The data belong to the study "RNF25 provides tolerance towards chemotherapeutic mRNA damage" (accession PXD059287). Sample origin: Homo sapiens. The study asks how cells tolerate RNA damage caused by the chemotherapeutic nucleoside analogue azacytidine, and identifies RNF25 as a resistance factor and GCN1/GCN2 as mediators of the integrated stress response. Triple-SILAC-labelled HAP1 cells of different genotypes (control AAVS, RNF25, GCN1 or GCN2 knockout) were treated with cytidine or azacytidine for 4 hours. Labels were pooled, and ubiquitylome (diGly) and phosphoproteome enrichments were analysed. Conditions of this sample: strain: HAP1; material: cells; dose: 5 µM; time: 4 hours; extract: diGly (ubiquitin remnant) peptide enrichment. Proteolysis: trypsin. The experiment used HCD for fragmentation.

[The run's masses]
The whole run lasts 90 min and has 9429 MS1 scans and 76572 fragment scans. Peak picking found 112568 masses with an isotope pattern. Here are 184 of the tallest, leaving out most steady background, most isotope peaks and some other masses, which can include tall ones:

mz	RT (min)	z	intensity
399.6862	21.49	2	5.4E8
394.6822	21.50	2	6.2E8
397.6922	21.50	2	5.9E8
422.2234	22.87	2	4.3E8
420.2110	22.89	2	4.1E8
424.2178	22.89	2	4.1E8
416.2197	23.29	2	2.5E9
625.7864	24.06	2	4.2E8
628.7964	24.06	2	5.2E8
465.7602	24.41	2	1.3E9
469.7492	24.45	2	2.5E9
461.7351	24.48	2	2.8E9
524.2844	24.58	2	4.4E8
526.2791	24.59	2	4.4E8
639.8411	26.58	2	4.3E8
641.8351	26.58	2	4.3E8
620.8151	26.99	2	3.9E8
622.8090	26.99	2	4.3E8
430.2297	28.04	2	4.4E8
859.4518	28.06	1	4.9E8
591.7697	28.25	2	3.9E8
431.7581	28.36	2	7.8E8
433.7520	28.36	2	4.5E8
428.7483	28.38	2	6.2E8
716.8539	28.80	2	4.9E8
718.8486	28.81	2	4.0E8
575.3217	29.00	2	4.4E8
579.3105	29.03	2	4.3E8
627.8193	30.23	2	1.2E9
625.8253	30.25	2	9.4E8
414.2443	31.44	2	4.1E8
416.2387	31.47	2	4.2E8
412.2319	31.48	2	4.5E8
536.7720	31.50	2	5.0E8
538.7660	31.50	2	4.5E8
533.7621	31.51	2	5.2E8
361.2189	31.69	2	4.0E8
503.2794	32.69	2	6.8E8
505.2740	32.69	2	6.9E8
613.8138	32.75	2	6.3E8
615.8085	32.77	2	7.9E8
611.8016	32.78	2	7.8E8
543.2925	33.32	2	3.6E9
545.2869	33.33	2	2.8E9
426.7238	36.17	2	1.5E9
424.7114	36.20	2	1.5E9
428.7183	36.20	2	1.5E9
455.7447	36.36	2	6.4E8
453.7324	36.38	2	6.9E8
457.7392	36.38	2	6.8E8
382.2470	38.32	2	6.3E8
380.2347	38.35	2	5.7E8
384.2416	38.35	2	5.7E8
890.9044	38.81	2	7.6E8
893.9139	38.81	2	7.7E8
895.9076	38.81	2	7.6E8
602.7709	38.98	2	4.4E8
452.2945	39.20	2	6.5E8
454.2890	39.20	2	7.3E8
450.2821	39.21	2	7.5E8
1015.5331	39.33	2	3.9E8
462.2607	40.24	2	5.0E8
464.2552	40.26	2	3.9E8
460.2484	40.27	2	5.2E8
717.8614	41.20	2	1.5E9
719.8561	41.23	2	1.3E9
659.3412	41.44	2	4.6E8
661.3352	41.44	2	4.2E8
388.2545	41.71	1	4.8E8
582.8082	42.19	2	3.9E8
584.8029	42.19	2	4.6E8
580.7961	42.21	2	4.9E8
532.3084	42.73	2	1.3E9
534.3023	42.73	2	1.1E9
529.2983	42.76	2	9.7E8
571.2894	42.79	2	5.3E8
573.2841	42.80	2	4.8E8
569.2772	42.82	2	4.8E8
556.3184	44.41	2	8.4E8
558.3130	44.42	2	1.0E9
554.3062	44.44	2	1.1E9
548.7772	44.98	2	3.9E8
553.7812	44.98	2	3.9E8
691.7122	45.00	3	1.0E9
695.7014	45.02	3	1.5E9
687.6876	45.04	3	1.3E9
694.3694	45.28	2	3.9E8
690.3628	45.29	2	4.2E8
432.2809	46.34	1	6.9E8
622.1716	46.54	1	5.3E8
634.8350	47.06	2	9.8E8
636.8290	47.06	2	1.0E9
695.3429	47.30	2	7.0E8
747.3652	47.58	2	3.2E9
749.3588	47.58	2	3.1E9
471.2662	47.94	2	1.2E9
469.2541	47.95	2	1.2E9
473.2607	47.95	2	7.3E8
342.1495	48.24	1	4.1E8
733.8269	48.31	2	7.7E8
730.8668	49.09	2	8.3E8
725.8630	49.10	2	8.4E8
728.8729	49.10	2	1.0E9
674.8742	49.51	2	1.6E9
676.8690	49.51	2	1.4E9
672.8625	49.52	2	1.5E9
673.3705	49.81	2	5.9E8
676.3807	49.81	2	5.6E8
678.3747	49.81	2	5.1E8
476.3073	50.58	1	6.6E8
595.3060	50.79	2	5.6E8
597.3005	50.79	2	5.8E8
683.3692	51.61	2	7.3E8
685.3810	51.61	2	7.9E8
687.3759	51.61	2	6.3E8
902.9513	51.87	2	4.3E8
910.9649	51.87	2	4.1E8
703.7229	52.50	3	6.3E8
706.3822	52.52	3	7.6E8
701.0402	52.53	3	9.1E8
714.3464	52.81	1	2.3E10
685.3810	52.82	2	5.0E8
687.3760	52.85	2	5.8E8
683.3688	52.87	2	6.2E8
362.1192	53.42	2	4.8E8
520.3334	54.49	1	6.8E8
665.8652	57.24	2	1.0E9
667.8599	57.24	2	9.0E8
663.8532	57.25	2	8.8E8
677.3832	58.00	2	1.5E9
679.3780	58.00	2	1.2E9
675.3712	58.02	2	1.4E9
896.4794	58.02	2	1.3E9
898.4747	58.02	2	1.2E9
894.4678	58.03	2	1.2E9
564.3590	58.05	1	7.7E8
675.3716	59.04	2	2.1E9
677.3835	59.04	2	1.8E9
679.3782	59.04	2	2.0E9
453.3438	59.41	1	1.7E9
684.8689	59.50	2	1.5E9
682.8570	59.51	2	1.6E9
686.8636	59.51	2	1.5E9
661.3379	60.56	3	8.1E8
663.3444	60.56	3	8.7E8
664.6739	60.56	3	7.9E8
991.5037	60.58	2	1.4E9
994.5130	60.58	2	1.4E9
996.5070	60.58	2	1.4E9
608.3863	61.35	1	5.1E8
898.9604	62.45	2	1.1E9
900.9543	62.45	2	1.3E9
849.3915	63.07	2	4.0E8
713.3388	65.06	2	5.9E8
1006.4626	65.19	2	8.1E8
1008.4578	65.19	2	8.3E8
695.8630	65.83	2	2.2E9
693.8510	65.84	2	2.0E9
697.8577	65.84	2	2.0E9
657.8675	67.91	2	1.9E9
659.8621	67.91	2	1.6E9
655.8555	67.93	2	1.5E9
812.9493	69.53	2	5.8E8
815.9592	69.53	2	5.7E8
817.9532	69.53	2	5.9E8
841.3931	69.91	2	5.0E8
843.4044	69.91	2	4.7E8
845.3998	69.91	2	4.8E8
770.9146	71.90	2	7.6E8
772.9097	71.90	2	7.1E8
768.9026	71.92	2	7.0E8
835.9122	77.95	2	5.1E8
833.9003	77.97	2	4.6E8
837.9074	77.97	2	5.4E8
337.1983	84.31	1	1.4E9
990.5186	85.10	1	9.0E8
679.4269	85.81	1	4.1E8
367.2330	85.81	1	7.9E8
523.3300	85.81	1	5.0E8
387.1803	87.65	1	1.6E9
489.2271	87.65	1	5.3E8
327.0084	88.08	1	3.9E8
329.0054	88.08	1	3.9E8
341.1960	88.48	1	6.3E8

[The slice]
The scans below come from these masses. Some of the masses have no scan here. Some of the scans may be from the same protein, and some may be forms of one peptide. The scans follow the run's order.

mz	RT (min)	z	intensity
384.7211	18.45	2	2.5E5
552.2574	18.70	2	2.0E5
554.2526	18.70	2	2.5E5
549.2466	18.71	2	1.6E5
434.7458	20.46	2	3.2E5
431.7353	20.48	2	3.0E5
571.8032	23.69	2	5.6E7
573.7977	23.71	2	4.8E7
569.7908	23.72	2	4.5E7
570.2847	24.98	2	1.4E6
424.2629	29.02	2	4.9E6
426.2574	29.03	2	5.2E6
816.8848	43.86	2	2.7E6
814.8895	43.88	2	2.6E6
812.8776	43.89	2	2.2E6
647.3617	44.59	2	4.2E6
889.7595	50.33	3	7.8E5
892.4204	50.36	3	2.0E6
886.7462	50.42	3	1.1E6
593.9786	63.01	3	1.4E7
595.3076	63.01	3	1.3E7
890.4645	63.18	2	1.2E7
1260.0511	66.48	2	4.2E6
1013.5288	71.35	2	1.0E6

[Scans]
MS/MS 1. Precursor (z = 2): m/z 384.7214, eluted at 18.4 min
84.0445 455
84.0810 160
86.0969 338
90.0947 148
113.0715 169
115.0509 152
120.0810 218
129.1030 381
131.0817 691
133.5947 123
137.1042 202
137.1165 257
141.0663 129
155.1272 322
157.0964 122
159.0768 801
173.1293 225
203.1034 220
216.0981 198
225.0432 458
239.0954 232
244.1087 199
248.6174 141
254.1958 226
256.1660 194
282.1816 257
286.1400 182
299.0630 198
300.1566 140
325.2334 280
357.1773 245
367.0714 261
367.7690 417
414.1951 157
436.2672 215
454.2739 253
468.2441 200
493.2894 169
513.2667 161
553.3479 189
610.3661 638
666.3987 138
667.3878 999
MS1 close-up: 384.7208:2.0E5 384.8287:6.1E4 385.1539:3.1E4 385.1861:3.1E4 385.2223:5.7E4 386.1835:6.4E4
Interpretation: TGGVEAVK(+8.01) - 0.99
Fragment ions:
imm E-H2O: 84.0445
internal-GG: 115.0509
internal-GV-CO: 129.1030
a2: 131.0817
y1-H2O: 137.1165
b2-H2O: 141.0663
y1: 155.1272
internal-GV: 157.0964
b2: 159.0768
b3: 216.0981
y2: 254.1958
internal-GVE: 286.1400
internal-VEA: 300.1566
y3: 325.2334
internal-GVEA: 357.1773
y4-H2O: 436.2672
y4: 454.2739
y5: 553.3479
y6: 610.3661
y7: 667.3878

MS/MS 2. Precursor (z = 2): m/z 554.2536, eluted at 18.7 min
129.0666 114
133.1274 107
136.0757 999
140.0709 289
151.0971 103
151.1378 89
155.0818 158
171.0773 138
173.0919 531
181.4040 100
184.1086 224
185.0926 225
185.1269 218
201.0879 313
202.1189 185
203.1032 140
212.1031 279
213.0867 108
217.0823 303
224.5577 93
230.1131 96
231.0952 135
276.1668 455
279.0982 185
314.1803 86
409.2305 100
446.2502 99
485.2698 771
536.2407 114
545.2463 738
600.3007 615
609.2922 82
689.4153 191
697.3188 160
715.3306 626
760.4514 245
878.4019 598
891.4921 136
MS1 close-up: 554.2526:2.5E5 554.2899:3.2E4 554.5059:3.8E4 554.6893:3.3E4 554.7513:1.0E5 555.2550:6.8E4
Interpretation: QTYDDGAATR(+10.01) - 0.99
Fragment ions:
internal-GA: 129.0666
imm Y: 136.0757
internal-AT-H2O: 155.0818
internal-AT: 173.0919
y1: 185.1269
a2: 202.1189
b2-H2O: 212.1031
b2-NH3: 213.0867
b2: 230.1131
internal-YD: 279.0982
y5: 485.2698
precursor-H2O 2+: 545.2463
y6: 600.3007
y7-H2O: 697.3188
y7: 715.3306
y8: 878.4019

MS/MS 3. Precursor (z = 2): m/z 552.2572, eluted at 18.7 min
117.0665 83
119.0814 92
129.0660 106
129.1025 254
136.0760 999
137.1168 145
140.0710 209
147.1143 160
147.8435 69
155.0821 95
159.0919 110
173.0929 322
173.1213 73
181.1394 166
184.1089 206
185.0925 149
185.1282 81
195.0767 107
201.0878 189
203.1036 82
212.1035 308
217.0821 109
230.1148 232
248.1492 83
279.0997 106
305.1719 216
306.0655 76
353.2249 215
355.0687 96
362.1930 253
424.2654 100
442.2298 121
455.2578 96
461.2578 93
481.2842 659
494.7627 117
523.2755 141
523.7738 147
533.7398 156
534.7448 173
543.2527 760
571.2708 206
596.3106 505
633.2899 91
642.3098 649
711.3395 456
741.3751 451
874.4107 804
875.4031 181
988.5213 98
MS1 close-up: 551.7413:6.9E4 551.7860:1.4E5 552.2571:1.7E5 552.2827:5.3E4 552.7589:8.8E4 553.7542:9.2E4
Relative to scan 2, the neutral mass is about 3.99 Da lighter. The peaks in common include that scan's b2. Moved by the same mass: scan 2's y1 to 181.1394, y5 to 481.2842, y6 to 596.3106, y7 to 711.3395, y8 to 874.4107.
Interpretation: QTYDDGAATR(+6.02) - 0.99
Fragment ions:
internal-GA: 129.0660
imm Y: 136.0760
internal-AT-H2O: 155.0821
internal-AT: 173.0929
y1: 181.1394
b2-H2O: 212.1035
b2: 230.1148
internal-YD: 279.0997
y3: 353.2249
y4: 424.2654
y5: 481.2842
precursor-H2O 2+: 543.2527
y6: 596.3106
y7: 711.3395
y8: 874.4107

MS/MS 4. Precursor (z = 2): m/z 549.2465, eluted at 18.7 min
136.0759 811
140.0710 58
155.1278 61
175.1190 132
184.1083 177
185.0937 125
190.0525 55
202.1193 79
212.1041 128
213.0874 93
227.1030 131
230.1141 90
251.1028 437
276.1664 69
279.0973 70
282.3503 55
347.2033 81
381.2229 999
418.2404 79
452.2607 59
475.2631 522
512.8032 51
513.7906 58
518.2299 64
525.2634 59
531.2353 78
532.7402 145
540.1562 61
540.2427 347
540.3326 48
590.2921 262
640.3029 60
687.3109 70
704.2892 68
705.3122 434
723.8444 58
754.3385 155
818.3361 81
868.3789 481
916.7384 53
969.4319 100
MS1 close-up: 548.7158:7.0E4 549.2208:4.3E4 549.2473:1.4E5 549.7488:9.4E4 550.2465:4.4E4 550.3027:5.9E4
Against scan 3, the neutral mass is about 6.02 Da lighter. Shared peaks include scan 3's b2. Moved by the same mass: scan 3's y1 to 175.1190, y3 to 347.2033, y4 to 418.2404, y5 to 475.2631, y6 to 590.2921.
Interpretation: QTYDDGAATR - 0.99
Fragment ions:
imm Y: 136.0759
y1: 175.1190
a2: 202.1193
b2-H2O: 212.1041
b2-NH3: 213.0874
b2: 230.1141
internal-YD-CO: 251.1028
y2: 276.1664
internal-YD: 279.0973
y3: 347.2033
y4: 418.2404
y5: 475.2631
precursor-H2O 2+: 540.2427
y6: 590.2921
y7-H2O: 687.3109
y7: 705.3122
y8: 868.3789
y9: 969.4319

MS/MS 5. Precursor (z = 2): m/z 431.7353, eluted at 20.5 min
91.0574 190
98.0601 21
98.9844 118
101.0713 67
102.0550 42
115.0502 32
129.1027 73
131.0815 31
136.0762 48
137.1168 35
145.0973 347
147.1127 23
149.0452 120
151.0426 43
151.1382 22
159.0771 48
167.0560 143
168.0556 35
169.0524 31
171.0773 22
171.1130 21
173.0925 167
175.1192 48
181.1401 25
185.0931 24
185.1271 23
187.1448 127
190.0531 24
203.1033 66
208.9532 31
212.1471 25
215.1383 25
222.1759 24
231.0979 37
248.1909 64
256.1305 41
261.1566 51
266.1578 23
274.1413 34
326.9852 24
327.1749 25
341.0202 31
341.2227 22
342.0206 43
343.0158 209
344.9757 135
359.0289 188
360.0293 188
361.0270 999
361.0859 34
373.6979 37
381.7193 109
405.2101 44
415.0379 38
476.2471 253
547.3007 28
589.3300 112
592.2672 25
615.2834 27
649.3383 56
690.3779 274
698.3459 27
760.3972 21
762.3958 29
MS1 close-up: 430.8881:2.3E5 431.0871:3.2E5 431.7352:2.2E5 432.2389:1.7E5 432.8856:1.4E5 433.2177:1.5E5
Interpretation: TATIATER - 0.99
Fragment ions:
imm E: 102.0550
a2: 145.0973
b2: 173.0925
y1: 175.1192
b3-H2O: 256.1305
b3: 274.1413
y3: 405.2101
y4: 476.2471
y5: 589.3300
y6: 690.3779

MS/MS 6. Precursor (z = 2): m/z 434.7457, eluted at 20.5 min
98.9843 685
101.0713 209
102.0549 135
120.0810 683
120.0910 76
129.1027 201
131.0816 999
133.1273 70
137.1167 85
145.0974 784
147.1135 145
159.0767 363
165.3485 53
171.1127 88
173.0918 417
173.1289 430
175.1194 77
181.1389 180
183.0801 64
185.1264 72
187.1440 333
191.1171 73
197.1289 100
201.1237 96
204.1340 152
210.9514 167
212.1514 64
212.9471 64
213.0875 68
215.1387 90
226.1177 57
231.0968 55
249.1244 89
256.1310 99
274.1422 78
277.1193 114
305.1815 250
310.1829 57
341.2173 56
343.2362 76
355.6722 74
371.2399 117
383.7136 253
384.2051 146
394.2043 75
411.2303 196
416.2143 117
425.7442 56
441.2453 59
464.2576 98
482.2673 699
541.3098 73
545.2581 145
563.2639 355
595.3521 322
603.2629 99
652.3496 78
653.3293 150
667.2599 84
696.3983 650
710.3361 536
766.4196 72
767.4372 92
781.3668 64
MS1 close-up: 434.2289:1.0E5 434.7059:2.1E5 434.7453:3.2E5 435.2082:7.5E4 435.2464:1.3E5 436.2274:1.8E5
Against scan 5, this peptide measures about 6.02 Da heavier. Shared peaks include scan 5's b2 and b3. Moved by the same mass: scan 5's y1 to 181.1389, y3 to 411.2303, y4 to 482.2673, y5 to 595.3521, y6 to 696.3983.
Interpretation: TATIATER(+6.02) - 0.99
Fragment ions:
imm E: 102.0549
a2: 145.0974
b2: 173.0918
y1: 181.1389
b3-H2O: 256.1310
b3: 274.1422
y2: 310.1829
y3-NH3: 394.2043
y3: 411.2303
precursor-H2O 2+: 425.7442
y4-H2O: 464.2576
y4: 482.2673
y5: 595.3521
y6: 696.3983
y7: 767.4372

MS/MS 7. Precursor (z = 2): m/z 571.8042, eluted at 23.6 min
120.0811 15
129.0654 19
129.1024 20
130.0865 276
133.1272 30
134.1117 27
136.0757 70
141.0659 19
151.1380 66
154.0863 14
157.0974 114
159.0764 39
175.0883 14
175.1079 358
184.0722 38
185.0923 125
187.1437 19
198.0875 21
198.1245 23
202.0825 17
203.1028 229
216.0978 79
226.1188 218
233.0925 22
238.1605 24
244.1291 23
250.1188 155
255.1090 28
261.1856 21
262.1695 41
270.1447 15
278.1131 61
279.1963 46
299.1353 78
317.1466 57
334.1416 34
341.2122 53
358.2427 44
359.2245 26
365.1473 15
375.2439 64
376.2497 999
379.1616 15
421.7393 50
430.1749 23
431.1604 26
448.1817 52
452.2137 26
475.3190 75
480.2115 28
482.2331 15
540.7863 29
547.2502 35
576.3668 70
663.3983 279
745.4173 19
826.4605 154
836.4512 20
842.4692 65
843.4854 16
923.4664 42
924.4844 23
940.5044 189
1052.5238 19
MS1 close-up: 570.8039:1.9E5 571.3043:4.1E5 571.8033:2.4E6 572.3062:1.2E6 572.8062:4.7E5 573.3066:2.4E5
Interpretation: TTNYSTVPQK(+4.03) - 0.99
Fragment ions:
y1-H2O: 133.1272
y1-NH3: 134.1117
imm Y: 136.0757
y1: 151.1380
a2: 175.1079
b2-H2O: 185.0923
internal-TN-H2O: 198.0875
internal-PQ-CO: 198.1245
b2: 203.1028
internal-TN: 216.0978
internal-PQ: 226.1188
internal-NY-CO: 250.1188
y2-H2O: 261.1856
y2-NH3: 262.1695
internal-NY: 278.1131
y2: 279.1963
b3-H2O: 299.1353
b3: 317.1466
y3-NH3: 359.2245
internal-NYS: 365.1473
y3: 376.2497
internal-TNY: 379.1616
a4: 452.2137
y4: 475.3190
b4: 480.2115
y5: 576.3668
y6: 663.3983
y7: 826.4605
y8: 940.5044

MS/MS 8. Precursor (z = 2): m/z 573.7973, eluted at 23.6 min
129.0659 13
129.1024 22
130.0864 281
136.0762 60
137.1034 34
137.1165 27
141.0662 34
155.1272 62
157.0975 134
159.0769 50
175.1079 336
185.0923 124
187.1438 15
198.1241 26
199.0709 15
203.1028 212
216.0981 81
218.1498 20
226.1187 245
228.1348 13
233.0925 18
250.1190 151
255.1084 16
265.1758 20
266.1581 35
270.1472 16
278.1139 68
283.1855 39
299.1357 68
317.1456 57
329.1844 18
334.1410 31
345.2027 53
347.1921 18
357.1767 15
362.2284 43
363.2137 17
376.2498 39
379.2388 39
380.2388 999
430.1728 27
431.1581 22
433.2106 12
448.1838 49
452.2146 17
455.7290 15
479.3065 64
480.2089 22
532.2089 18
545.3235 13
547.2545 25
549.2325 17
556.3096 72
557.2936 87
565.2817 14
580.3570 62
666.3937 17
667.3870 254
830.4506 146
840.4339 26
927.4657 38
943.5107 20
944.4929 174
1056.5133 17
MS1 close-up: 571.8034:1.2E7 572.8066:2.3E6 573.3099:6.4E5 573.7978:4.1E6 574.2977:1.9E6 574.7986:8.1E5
Compared with scan 7, the neutral mass is about 3.99 Da heavier. The peaks in common include that scan's b2, b3 and b4. Moved by the same mass: scan 7's y1 to 155.1272, y2 to 283.1855, y3 to 380.2388, y4 to 479.3065, y5 to 580.3570.
Interpretation: TTNYSTVPQK(+8.01) - 0.99
Fragment ions:
imm Y: 136.0762
y1-H2O: 137.1165
y1: 155.1272
a2: 175.1079
b2-H2O: 185.0923
internal-PQ-CO: 198.1241
b2: 203.1028
internal-TN: 216.0981
internal-PQ: 226.1187
internal-NY-CO: 250.1190
y2-H2O: 265.1758
y2-NH3: 266.1581
internal-NY: 278.1139
y2: 283.1855
b3-H2O: 299.1357
b3: 317.1456
y3-H2O: 362.2284
y3-NH3: 363.2137
y3: 380.2388
a4: 452.2146
y4: 479.3065
b4: 480.2089
b5-H2O: 549.2325
precursor-NH3 2+: 565.2817
y5: 580.3570
y6: 667.3870
y7: 830.4506
y8-NH3: 927.4657
y8: 944.4929

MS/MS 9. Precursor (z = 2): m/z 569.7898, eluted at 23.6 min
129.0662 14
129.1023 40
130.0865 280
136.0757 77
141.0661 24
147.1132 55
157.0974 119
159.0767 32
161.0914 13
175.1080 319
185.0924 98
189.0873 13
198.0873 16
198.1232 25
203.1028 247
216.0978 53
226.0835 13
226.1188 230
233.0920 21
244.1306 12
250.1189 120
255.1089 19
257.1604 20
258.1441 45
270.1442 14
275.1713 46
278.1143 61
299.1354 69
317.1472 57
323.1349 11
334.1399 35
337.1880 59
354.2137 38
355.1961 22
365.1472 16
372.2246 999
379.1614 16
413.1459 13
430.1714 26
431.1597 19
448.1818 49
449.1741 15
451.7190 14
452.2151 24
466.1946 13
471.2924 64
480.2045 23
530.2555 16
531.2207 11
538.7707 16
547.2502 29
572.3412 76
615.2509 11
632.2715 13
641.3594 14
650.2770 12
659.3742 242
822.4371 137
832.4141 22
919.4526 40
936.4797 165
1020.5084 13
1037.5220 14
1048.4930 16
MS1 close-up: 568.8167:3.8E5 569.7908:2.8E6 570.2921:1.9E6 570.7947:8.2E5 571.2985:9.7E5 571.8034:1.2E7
Against scan 7, the neutral mass is about 4.03 Da lighter. Recurring here: scan 7's b2, b3 and b4. Moved by the same mass: that scan's y1 to 147.1132, y2 to 275.1713, y3 to 372.2246, y4 to 471.2924, y5 to 572.3412.
Interpretation: TTNYSTVPQK - 0.99
Fragment ions:
y1-H2O: 129.1023
y1-NH3: 130.0865
imm Y: 136.0757
y1: 147.1132
internal-ST-CO: 161.0914
a2: 175.1080
b2-H2O: 185.0924
internal-ST: 189.0873
internal-TN-H2O: 198.0873
internal-PQ-CO: 198.1232
b2: 203.1028
internal-TN: 216.0978
internal-PQ: 226.1188
internal-NY-CO: 250.1189
y2-H2O: 257.1604
y2-NH3: 258.1441
y2: 275.1713
internal-NY: 278.1143
b3-H2O: 299.1354
b3: 317.1472
y3-H2O: 354.2137
y3-NH3: 355.1961
internal-NYS: 365.1472
y3: 372.2246
internal-TNY: 379.1614
a4: 452.2151
internal-TNYS: 466.1946
y4: 471.2924
b4: 480.2045
y5: 572.3412
y6-H2O: 641.3594
b6-H2O: 650.2770
y6: 659.3742
y7: 822.4371
y8-NH3: 919.4526
y8: 936.4797
y9-NH3: 1020.5084
y9: 1037.5220

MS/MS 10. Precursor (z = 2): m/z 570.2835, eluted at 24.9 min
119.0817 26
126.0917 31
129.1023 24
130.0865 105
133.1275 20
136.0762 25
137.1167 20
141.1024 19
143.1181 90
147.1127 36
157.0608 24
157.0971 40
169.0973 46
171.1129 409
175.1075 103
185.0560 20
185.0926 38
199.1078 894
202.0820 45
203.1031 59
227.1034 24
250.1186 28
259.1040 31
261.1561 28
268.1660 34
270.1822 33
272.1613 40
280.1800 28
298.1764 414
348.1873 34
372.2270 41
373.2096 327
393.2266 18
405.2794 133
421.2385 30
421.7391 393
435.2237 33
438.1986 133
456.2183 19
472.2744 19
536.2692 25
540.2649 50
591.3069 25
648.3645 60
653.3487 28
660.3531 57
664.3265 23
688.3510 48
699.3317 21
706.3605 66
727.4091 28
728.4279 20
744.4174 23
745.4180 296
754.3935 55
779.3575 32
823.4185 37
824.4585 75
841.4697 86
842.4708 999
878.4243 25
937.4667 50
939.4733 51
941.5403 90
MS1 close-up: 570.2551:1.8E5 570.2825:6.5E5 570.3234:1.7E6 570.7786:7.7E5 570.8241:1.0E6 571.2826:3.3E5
Against scan 9, this peptide measures about 0.99 Da heavier. Shared peaks include that scan's b2 and y1. Moved by the same mass: scan 9's y3 to 373.2096, y4 to 472.2744, y6 to 660.3531, y7 to 823.4185, y8 to 937.4667.
Interpretation: TTNYSTVPQ(+0.98)K - 0.80
Fragment ions:
y1-H2O: 129.1023
y1-NH3: 130.0865
imm Y: 136.0762
y1: 147.1127
a2: 175.1075
b2-H2O: 185.0926
b2: 203.1031
y3: 373.2096
y4: 472.2744
y6: 660.3531
y7: 823.4185
y8: 937.4667

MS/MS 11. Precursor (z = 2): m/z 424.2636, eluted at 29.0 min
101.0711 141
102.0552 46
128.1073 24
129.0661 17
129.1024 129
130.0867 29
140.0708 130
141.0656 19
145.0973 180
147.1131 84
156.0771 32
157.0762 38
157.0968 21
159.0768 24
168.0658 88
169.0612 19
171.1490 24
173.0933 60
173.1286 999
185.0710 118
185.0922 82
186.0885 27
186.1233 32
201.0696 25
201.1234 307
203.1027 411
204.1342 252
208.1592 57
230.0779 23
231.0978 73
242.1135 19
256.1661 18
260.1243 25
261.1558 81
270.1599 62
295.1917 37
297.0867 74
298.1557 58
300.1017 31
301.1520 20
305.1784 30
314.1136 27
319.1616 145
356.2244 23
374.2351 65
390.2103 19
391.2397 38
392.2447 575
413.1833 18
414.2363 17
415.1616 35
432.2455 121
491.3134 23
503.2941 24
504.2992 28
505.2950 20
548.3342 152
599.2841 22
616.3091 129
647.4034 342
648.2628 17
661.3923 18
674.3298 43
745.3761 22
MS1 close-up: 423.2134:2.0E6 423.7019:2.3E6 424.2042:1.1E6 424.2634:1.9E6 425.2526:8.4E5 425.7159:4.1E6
Interpretation: TVVGVPSGK(+4.03) - 0.99
Fragment ions:
internal-VG-CO: 129.1024
internal-VG: 157.0968
a2: 173.1286
internal-PS: 185.0922
b2: 201.1234
y2: 208.1592
internal-PSG: 242.1135
internal-VVG: 256.1661
y3: 295.1917
y4-H2O: 374.2351
y4: 392.2447
y5: 491.3134
y6: 548.3342
y7: 647.4034

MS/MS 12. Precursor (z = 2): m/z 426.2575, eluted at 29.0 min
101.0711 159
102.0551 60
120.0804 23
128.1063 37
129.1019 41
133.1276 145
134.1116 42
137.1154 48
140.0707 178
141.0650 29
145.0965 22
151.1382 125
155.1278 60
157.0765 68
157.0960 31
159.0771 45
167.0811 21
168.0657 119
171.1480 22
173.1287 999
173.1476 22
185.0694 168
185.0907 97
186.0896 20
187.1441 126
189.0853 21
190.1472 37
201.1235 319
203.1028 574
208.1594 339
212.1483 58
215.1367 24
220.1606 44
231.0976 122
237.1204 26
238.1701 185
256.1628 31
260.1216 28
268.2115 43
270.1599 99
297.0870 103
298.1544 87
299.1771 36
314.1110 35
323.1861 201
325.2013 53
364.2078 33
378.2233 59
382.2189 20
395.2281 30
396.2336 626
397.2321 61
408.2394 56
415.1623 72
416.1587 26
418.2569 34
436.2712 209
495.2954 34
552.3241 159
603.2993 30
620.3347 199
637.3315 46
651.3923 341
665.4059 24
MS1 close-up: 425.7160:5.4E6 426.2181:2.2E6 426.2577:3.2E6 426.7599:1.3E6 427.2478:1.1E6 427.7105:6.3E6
Relative to scan 11, this peptide measures about 3.99 Da heavier. The peaks in common include that scan's b2. Moved by the same mass: that scan's y2 to 212.1483, y3 to 299.1771, y4 to 396.2336, y6 to 552.3241, y7 to 651.3923.
Interpretation: TVVGVPSGK(+8.01) - 0.99
Fragment ions:
y1-H2O: 137.1154
y1: 155.1278
a2: 173.1287
b2: 201.1235
y2: 212.1483
y3: 299.1771
y4-H2O: 378.2233
y4: 396.2336
y6: 552.3241
y7: 651.3923

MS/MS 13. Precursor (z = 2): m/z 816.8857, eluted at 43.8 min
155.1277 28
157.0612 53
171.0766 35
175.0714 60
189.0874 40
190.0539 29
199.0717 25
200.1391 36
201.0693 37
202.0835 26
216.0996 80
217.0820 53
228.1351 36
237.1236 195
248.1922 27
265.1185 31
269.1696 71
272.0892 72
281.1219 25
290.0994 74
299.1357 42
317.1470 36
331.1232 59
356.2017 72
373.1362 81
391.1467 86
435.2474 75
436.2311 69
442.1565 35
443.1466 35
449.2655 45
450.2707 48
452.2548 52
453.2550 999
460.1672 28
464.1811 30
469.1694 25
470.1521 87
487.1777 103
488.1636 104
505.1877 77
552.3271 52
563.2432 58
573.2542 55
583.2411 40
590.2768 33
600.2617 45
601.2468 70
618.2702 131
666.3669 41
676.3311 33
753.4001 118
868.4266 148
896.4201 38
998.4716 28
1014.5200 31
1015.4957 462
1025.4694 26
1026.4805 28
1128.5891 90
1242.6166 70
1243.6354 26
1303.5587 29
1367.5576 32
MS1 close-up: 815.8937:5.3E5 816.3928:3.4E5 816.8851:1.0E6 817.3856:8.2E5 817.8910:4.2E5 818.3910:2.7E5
Interpretation: SSDTNIFDSNVPSNK(+8.01) - 0.99
Fragment ions:
y1: 155.1277
b2-H2O: 157.0612
b2: 175.0714
internal-DT-CO: 189.0874
internal-DT-H2O: 199.0717
internal-NI-CO: 200.1391
internal-SN: 202.0835
internal-TN: 216.0996
internal-DT: 217.0820
internal-NI: 228.1351
y2: 269.1696
b3-H2O: 272.0892
b3: 290.0994
internal-PSN: 299.1357
internal-DTN: 331.1232
y3: 356.2017
b4-H2O: 373.1362
b4: 391.1467
y4-H2O: 435.2474
y4-NH3: 436.2311
y4: 453.2550
internal-FDSN: 464.1811
b5-H2O: 487.1777
b5-NH3: 488.1636
b5: 505.1877
y5: 552.3271
a6: 590.2768
b6-H2O: 600.2617
b6-NH3: 601.2468
b6: 618.2702
y6: 666.3669
y7: 753.4001
y8: 868.4266
y9-NH3: 998.4716
y9: 1015.4957
y10: 1128.5891
y11: 1242.6166

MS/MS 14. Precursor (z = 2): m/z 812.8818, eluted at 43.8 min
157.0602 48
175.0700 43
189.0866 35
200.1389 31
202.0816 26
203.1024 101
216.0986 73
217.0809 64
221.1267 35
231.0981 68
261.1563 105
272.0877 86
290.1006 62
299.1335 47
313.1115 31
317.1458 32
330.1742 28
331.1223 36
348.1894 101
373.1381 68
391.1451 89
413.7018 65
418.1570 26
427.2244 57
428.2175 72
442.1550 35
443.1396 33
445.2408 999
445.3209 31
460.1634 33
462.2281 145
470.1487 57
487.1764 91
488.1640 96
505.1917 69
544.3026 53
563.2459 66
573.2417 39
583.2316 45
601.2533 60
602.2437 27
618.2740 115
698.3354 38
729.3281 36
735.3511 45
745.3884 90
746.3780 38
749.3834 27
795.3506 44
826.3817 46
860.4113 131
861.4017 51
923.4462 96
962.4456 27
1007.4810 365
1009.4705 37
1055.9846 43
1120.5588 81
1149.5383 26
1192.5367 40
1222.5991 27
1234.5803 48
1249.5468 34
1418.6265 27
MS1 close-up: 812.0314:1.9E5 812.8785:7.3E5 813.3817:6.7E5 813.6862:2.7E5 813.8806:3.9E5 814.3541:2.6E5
Against scan 13, this peptide measures about 8.01 Da lighter. Shared peaks include that scan's b2, b3, b4, b5 and b6. Moved by the same mass: that scan's y2 to 261.1563, y3 to 348.1894, y4 to 445.2408, y7 to 745.3884, y8 to 860.4113.
Interpretation: SSDTNIFDSNVPSNK - 0.99
Fragment ions:
b2-H2O: 157.0602
b2: 175.0700
internal-DT-CO: 189.0866
internal-SN: 202.0816
internal-TN: 216.0986
internal-DT: 217.0809
y2: 261.1563
b3-H2O: 272.0877
b3: 290.1006
internal-PSN: 299.1335
y3-H2O: 330.1742
y3: 348.1894
b4-H2O: 373.1381
b4: 391.1451
internal-SDTN: 418.1570
y4-H2O: 427.2244
y4-NH3: 428.2175
y4: 445.2408
b5-H2O: 487.1764
b5-NH3: 488.1640
b5: 505.1917
y5: 544.3026
b6-NH3: 601.2533
b6: 618.2740
y7: 745.3884
y8: 860.4113
y9: 1007.4810
y10: 1120.5588

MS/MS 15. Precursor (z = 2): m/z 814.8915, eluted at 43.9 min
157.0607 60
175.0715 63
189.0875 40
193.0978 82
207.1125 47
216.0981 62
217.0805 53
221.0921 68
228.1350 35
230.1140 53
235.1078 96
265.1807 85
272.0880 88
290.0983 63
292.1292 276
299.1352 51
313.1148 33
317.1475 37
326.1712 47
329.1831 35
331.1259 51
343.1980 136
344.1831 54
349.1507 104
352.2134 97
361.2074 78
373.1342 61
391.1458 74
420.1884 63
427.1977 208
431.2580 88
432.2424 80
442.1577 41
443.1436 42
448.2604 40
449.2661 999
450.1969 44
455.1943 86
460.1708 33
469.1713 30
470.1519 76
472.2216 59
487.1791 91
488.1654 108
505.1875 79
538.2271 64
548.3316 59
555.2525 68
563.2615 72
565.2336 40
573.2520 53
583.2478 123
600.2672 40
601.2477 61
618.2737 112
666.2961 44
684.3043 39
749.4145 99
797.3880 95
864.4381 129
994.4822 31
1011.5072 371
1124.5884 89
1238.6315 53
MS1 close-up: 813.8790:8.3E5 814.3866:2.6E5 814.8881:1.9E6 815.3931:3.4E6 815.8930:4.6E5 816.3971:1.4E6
Relative to scan 14, the neutral mass is about 4.02 Da heavier. Recurring here: scan 14's b2, b3, b4, b5 and b6. Moved by the same mass: scan 14's y2 to 265.1807, y3 to 352.2134, y4 to 449.2661, y5 to 548.3316, y7 to 749.4145.
Interpretation: SSDTNIFDSNVPSNK(+4.03) - 0.99
Fragment ions:
b2-H2O: 157.0607
b2: 175.0715
internal-DT-CO: 189.0875
internal-TN: 216.0981
internal-DT: 217.0805
internal-NI: 228.1350
y2: 265.1807
b3-H2O: 272.0880
b3: 290.0983
internal-PSN: 299.1352
internal-DTN-H2O: 313.1148
internal-TNI: 329.1831
internal-DTN: 331.1259
y3: 352.2134
b4-H2O: 373.1342
b4: 391.1458
y4-H2O: 431.2580
y4-NH3: 432.2424
y4: 449.2661
b5-H2O: 487.1791
b5-NH3: 488.1654
b5: 505.1875
y5: 548.3316
b6-H2O: 600.2672
b6-NH3: 601.2477
b6: 618.2737
y7: 749.4145
y8: 864.4381
y9-NH3: 994.4822
y9: 1011.5072
y10: 1124.5884
y11: 1238.6315

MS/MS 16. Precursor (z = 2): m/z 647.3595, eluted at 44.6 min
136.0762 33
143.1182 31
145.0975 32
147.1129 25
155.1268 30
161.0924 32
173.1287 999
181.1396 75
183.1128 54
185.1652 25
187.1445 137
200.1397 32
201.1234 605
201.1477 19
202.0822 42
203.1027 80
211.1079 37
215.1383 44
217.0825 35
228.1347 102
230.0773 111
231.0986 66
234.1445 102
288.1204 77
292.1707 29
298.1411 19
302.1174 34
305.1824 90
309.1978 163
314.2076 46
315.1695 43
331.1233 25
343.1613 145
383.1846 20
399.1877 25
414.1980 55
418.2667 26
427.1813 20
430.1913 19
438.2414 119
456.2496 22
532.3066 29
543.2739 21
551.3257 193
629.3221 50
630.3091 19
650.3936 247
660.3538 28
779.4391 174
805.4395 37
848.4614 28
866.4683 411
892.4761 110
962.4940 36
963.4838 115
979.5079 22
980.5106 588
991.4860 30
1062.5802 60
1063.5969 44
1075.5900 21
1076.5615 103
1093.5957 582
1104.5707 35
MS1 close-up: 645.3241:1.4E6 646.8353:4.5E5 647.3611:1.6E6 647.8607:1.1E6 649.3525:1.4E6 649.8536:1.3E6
Interpretation: TVLNSEVLEQR(+6.02) - 0.99
Fragment ions:
a2: 173.1287
y1: 181.1396
b2-H2O: 183.1128
internal-LN-CO: 200.1397
b2: 201.1234
internal-NS: 202.0822
internal-SE: 217.0825
internal-LN: 228.1347
y2-NH3: 292.1707
y2: 309.1978
b3: 314.2076
internal-LNS: 315.1695
internal-NSE: 331.1233
internal-NSEV: 430.1913
y3: 438.2414
y4: 551.3257
y5: 650.3936
y6: 779.4391
y7-H2O: 848.4614
y7: 866.4683
y8-H2O: 962.4940
y8-NH3: 963.4838
y8: 980.5106
y9-H2O: 1075.5900
y9-NH3: 1076.5615
y9: 1093.5957

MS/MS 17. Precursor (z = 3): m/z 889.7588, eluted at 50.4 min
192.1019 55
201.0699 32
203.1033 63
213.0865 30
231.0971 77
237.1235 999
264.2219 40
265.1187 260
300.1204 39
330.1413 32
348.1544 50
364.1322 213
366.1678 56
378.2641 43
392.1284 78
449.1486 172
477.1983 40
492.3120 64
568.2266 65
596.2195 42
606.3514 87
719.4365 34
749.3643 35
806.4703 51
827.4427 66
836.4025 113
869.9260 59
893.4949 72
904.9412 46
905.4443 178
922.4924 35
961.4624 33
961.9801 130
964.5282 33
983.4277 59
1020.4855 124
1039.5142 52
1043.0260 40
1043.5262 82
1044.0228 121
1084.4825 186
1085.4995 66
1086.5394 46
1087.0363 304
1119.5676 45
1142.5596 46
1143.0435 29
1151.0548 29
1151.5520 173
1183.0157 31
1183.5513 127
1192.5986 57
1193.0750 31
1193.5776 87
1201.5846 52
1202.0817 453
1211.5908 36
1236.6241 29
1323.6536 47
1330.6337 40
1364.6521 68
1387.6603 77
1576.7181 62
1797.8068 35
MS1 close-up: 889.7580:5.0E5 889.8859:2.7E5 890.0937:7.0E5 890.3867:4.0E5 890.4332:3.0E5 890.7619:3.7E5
Interpretation: TYTESYIAR[+6.0201]PDGDC[+125.0477]ASSLNGGNIK[+4.0251] - 0.90
Fragment ions:
internal-TE-CO: 203.1033
internal-PD: 213.0865
internal-TE: 231.0971
a2: 237.1235
y2: 264.2219
b2: 265.1187
b3-H2O: 348.1544
b3: 366.1678
y3: 378.2641
b4-H2O: 477.1983
y5: 492.3120
y6: 606.3514
y7: 719.4365
y8: 806.4703
y16 2+: 869.9260
y9: 893.4949
y17 2+: 905.4443
y18 2+: 961.9801
y10: 964.5282
y19 2+: 1043.5262
y19 2+ isotope: 1044.0228
y20 2+: 1087.0363
y21-H2O 2+: 1142.5596
y21-NH3 2+: 1143.0435
y21 2+: 1151.5520
y11: 1192.5986
y22-H2O 2+: 1193.0750
y22-NH3 2+: 1193.5776
y22 2+: 1202.0817
y13: 1364.6521
y15: 1576.7181

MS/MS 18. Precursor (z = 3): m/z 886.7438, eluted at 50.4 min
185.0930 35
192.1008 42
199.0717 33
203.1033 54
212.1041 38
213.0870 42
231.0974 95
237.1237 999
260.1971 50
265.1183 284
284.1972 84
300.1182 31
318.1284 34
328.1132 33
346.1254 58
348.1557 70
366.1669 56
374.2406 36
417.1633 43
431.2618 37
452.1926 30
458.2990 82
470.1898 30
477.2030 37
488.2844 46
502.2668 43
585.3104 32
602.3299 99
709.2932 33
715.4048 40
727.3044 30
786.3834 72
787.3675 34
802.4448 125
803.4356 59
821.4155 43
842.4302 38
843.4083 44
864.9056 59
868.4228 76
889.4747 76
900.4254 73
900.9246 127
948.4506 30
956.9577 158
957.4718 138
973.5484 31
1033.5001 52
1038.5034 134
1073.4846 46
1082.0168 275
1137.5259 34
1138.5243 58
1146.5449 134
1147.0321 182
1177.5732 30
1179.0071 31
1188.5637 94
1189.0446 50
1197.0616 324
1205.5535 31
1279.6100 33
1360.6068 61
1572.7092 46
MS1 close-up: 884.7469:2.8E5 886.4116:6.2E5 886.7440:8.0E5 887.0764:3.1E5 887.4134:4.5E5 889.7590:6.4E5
Interpretation: TYTESYIARPDGDC[+125.0477]ASSLNGGNIK at M+1 - 0.90
Fragment ions:
internal-PD-CO: 185.0930
internal-TE-CO: 203.1033
internal-PD: 213.0870
internal-TE: 231.0974
a2: 237.1237
y2: 260.1971
b2: 265.1183
internal-TES-H2O: 300.1182
internal-TES: 318.1284
b3-H2O: 348.1557
b3: 366.1669
y3: 374.2406
y4: 431.2618
b4-H2O: 477.2030
y5: 488.2844
y6-NH3: 585.3104
y6: 602.3299
y7: 715.4048
b6-H2O: 727.3044
y8: 802.4448
y16 2+: 864.9056
y9: 889.4747
y17 2+: 900.4254
y17 2+ isotope: 900.9246
y18-NH3 2+: 948.4506
y18 2+: 956.9577
y19 2+: 1038.5034
y20-NH3 2+: 1073.4846
y20 2+: 1082.0168
y21-H2O 2+: 1137.5259
y21 2+: 1146.5449
y11: 1188.5637
y22 2+: 1197.0616
b11-H2O: 1279.6100
y13: 1360.6068
y15: 1572.7092

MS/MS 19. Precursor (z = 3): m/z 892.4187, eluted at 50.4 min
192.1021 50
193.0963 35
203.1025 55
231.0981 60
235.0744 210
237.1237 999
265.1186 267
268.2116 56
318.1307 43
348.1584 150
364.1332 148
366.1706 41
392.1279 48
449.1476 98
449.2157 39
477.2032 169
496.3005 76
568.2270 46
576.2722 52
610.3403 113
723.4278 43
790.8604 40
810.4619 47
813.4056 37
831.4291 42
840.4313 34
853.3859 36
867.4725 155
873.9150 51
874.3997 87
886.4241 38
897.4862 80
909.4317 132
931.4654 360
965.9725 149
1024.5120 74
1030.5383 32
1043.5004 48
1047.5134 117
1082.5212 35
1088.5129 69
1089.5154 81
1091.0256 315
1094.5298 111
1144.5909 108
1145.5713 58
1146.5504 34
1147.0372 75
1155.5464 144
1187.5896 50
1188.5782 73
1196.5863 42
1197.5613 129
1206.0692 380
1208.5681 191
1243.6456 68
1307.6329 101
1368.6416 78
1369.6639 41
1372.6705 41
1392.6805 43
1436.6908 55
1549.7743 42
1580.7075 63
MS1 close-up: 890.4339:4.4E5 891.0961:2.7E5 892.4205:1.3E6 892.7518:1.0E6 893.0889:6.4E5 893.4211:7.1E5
Relative to scan 17, this peptide measures about 7.98 Da heavier. Shared peaks include that scan's b2 and b3. Moved by the same mass, divided by the ion's charge: that scan's y16 2+ to 873.9150, y17 2+ to 909.4317, y18 2+ to 965.9725, y19 2+ to 1047.5134, y20 2+ to 1091.0256.
Interpretation: TYTESYIAR[+10.0083]PDGDC[+125.0477]ASSLNGGNIK[+8.0142] - 0.90
Fragment ions:
internal-TE-CO: 203.1025
internal-TE: 231.0981
a2: 237.1237
b2: 265.1186
y2: 268.2116
internal-TES: 318.1307
b3-H2O: 348.1584
b3: 366.1706
b4-H2O: 477.2032
y5: 496.3005
y6: 610.3403
y7: 723.4278
y15 2+: 790.8604
y8: 810.4619
y16 2+: 873.9150
precursor-H2O 3+: 886.4241
y9: 897.4862
y17 2+: 909.4317
y18 2+: 965.9725
y19 2+: 1047.5134
y20-NH3 2+: 1082.5212
y20 2+: 1091.0256
y21-H2O 2+: 1146.5504
y21-NH3 2+: 1147.0372
y21 2+: 1155.5464
y11: 1196.5863
y22-NH3 2+: 1197.5613
y22 2+: 1206.0692
b11: 1307.6329
y13: 1368.6416
y15: 1580.7075

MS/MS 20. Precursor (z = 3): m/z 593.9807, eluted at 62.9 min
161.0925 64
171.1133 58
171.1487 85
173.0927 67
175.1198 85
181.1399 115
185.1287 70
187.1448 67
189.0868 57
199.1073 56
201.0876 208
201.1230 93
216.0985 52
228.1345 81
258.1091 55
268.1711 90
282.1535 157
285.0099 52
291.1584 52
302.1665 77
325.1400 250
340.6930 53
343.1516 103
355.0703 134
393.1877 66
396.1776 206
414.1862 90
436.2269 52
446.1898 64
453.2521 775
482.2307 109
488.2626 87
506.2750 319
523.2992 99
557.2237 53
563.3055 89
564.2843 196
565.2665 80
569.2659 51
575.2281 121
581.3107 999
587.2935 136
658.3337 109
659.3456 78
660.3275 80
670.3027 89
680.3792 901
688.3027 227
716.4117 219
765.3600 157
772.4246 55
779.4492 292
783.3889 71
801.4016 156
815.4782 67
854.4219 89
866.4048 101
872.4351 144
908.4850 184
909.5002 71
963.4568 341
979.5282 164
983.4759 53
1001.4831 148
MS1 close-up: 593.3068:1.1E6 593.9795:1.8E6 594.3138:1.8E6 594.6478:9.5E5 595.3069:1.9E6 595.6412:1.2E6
Interpretation: TSQEELLAEVVQGQSR(+6.02) - 0.99
Fragment ions:
a2: 161.0925
internal-AE-CO: 173.0927
y1: 181.1399
internal-LA: 185.1287
b2: 189.0868
internal-AE: 201.0876
internal-SQ: 216.0985
internal-VQ: 228.1345
internal-QE: 258.1091
y2: 268.1711
y5-H2O 2+: 282.1535
y5 2+: 291.1584
y6 2+: 340.6930
y4-NH3: 436.2269
b4: 446.1898
y4: 453.2521
b5-H2O: 557.2237
y5-H2O: 563.3055
y5-NH3: 564.2843
b5: 575.2281
y5: 581.3107
b6-H2O: 670.3027
y6: 680.3792
y7: 779.4492
b7-H2O: 783.3889
b7: 801.4016
b8-H2O: 854.4219
b8: 872.4351
y8: 908.4850
y9: 979.5282
b9-H2O: 983.4759
b9: 1001.4831

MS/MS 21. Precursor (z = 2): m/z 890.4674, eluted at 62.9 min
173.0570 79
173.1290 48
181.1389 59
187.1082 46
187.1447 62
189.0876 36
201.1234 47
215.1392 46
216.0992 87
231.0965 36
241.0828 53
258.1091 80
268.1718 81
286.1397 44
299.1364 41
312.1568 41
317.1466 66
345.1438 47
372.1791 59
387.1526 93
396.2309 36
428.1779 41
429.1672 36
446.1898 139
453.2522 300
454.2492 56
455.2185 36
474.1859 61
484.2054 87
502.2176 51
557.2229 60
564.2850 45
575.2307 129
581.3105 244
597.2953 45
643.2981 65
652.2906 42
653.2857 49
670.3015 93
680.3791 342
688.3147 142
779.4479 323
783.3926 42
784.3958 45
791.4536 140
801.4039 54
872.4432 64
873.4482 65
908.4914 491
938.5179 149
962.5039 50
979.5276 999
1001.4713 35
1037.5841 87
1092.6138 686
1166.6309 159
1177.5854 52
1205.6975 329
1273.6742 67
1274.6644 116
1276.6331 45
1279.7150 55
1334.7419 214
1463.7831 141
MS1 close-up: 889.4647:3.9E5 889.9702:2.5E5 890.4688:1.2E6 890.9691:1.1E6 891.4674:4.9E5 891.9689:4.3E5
Same neutral mass as scan 20, at another charge and at about the same time. The peaks in common include scan 20's y1, y2, y4, y5, y6, y7, y8 and y9.
Interpretation: TSQEELLAEVVQGQSR(+6.02) - 0.99
Fragment ions:
y1: 181.1389
b2: 189.0876
internal-SQ: 216.0992
internal-QE: 258.1091
y2: 268.1718
b3-H2O: 299.1364
b3: 317.1466
internal-SQE: 345.1438
internal-EEL: 372.1791
internal-QEE: 387.1526
y3: 396.2309
b4-H2O: 428.1779
b4-NH3: 429.1672
b4: 446.1898
y4: 453.2522
internal-SQEE: 474.1859
b5-H2O: 557.2229
y5-NH3: 564.2850
b5: 575.2307
y5: 581.3105
b6-H2O: 670.3015
y6: 680.3791
b6: 688.3147
y7: 779.4479
b7-H2O: 783.3926
b7: 801.4039
b8: 872.4432
b8 isotope: 873.4482
y8: 908.4914
y9-NH3: 962.5039
y9: 979.5276
y10: 1092.6138
y11: 1205.6975
y12: 1334.7419
y13: 1463.7831

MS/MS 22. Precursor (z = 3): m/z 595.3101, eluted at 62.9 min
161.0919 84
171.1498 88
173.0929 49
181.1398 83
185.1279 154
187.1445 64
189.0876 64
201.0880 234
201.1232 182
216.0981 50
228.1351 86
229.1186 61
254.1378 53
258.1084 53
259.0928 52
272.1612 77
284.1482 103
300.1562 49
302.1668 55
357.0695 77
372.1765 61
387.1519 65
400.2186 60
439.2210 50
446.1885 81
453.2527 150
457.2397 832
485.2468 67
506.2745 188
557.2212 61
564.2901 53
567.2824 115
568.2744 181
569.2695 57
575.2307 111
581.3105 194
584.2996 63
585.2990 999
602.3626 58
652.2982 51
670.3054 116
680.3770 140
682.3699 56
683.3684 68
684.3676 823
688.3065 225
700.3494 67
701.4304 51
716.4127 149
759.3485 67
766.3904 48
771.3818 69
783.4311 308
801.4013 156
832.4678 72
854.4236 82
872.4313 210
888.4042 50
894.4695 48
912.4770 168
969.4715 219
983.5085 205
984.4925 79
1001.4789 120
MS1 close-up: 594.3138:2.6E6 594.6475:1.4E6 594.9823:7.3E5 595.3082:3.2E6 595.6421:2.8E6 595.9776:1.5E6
Compared with scan 20, this peptide measures about 3.99 Da heavier. Recurring here: that scan's b2, b4, b5, b7, b8 and b9. Moved by the same mass: that scan's y1 to 185.1279, y2 to 272.1612, y4 to 457.2397, y5 to 585.2990, y6 to 684.3676.
Interpretation: TSQEELLAEVVQGQSR(+10.01) - 0.99
Fragment ions:
a2: 161.0919
internal-AE-CO: 173.0929
y1: 185.1279
b2: 189.0876
internal-AE: 201.0880
internal-EV-CO: 201.1232
internal-SQ: 216.0981
internal-VQ: 228.1351
internal-EV: 229.1186
internal-QE: 258.1084
internal-EE: 259.0928
y2: 272.1612
y5-H2O 2+: 284.1482
internal-AEV: 300.1562
internal-EEL: 372.1765
internal-QEE: 387.1519
y3: 400.2186
b4: 446.1885
y4: 457.2397
b5-H2O: 557.2212
y5-H2O: 567.2824
y5-NH3: 568.2744
b5: 575.2307
y5: 585.2990
b6-H2O: 670.3054
y6: 684.3676
y7: 783.4311
b7: 801.4013
b8-H2O: 854.4236
b8: 872.4313
y8-H2O: 894.4695
y8: 912.4770
y9: 983.5085
b9: 1001.4789

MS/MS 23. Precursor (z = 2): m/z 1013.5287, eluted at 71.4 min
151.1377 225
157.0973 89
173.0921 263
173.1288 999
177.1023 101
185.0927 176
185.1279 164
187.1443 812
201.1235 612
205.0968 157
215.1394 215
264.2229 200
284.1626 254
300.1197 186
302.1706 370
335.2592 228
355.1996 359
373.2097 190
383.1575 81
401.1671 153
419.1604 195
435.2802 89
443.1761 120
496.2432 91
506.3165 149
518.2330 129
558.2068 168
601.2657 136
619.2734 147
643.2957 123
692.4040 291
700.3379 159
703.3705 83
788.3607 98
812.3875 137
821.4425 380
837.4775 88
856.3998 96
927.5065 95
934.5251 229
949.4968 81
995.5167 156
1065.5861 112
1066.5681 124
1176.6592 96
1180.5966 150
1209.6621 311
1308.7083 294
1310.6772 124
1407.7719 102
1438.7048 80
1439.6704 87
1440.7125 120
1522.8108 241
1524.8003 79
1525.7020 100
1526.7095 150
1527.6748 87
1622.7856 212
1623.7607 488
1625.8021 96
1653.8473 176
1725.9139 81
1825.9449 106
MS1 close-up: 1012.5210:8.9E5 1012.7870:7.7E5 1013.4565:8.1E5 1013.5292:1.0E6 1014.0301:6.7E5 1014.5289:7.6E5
Interpretation: unassigned

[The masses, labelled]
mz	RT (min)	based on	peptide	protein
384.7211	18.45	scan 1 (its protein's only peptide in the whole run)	TGGVEAVK(+8.01)	WASL (rests on one peptide)
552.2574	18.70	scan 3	QTYDDGAATR(+6.02)	ZC3H14
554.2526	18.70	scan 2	QTYDDGAATR(+10.01)	ZC3H14
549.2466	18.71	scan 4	QTYDDGAATR	ZC3H14
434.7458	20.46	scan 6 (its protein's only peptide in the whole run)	TATIATER(+6.02)	SATB1 (rests on one peptide)
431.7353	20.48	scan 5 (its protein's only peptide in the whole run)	TATIATER	SATB1 (rests on one peptide)
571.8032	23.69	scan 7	TTNYSTVPQK(+4.03)	ZC3H14
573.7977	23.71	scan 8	TTNYSTVPQK(+8.01)	ZC3H14
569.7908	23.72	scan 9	TTNYSTVPQK	ZC3H14
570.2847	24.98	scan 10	TTNYSTVPQ(+0.98)K (uncertain)	ZC3H14, if the peptide is right
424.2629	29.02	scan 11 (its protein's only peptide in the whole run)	TVVGVPSGK(+4.03)	ZC2HC1A (rests on one peptide)
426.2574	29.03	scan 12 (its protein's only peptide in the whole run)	TVVGVPSGK(+8.01)	ZC2HC1A (rests on one peptide)
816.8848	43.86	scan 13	SSDTNIFDSNVPSNK(+8.01)	ZC3H14
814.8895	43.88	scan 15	SSDTNIFDSNVPSNK(+4.03)	ZC3H14
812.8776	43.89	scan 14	SSDTNIFDSNVPSNK	ZC3H14
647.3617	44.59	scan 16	TVLNSEVLEQR(+6.02)	SHTN1
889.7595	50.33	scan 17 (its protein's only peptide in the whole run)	TYTESYIAR[+6.0201]PDGDC[+125.0477]ASSLNGGNIK[+4.0251]	ZC2HC1A (rests on one peptide)
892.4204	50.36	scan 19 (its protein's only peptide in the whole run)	TYTESYIAR[+10.0083]PDGDC[+125.0477]ASSLNGGNIK[+8.0142]	ZC2HC1A (rests on one peptide)
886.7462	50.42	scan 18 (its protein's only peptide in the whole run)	TYTESYIARPDGDC[+125.0477]ASSLNGGNIK at M+1	ZC2HC1A (rests on one peptide)
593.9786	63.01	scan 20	TSQEELLAEVVQGQSR(+6.02)	ZC3H14
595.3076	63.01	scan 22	TSQEELLAEVVQGQSR(+10.01)	ZC3H14
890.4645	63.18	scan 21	TSQEELLAEVVQGQSR(+6.02)	ZC3H14
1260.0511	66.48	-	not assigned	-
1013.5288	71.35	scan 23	not assigned	-

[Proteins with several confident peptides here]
- Scans 2, 3, 4, 7, 8, 9, 13, 14, 15, 20, 21 and 22: 4 peptides of Zinc finger CCCH domain-containing protein 14 (ZC3H14, Q6PJT7). These scans cover residues 85-99, 145-154, 369-378 and 389-404 of its 736 residues. Scan 10 may belong here too.
- Scans 11, 12, 17, 18 and 19: 2 peptides of Zinc finger C2HC domain-containing protein 1A (ZC2HC1A, Q96GY0). These scans cover residues 199-207 and 263-286 of its 325 residues.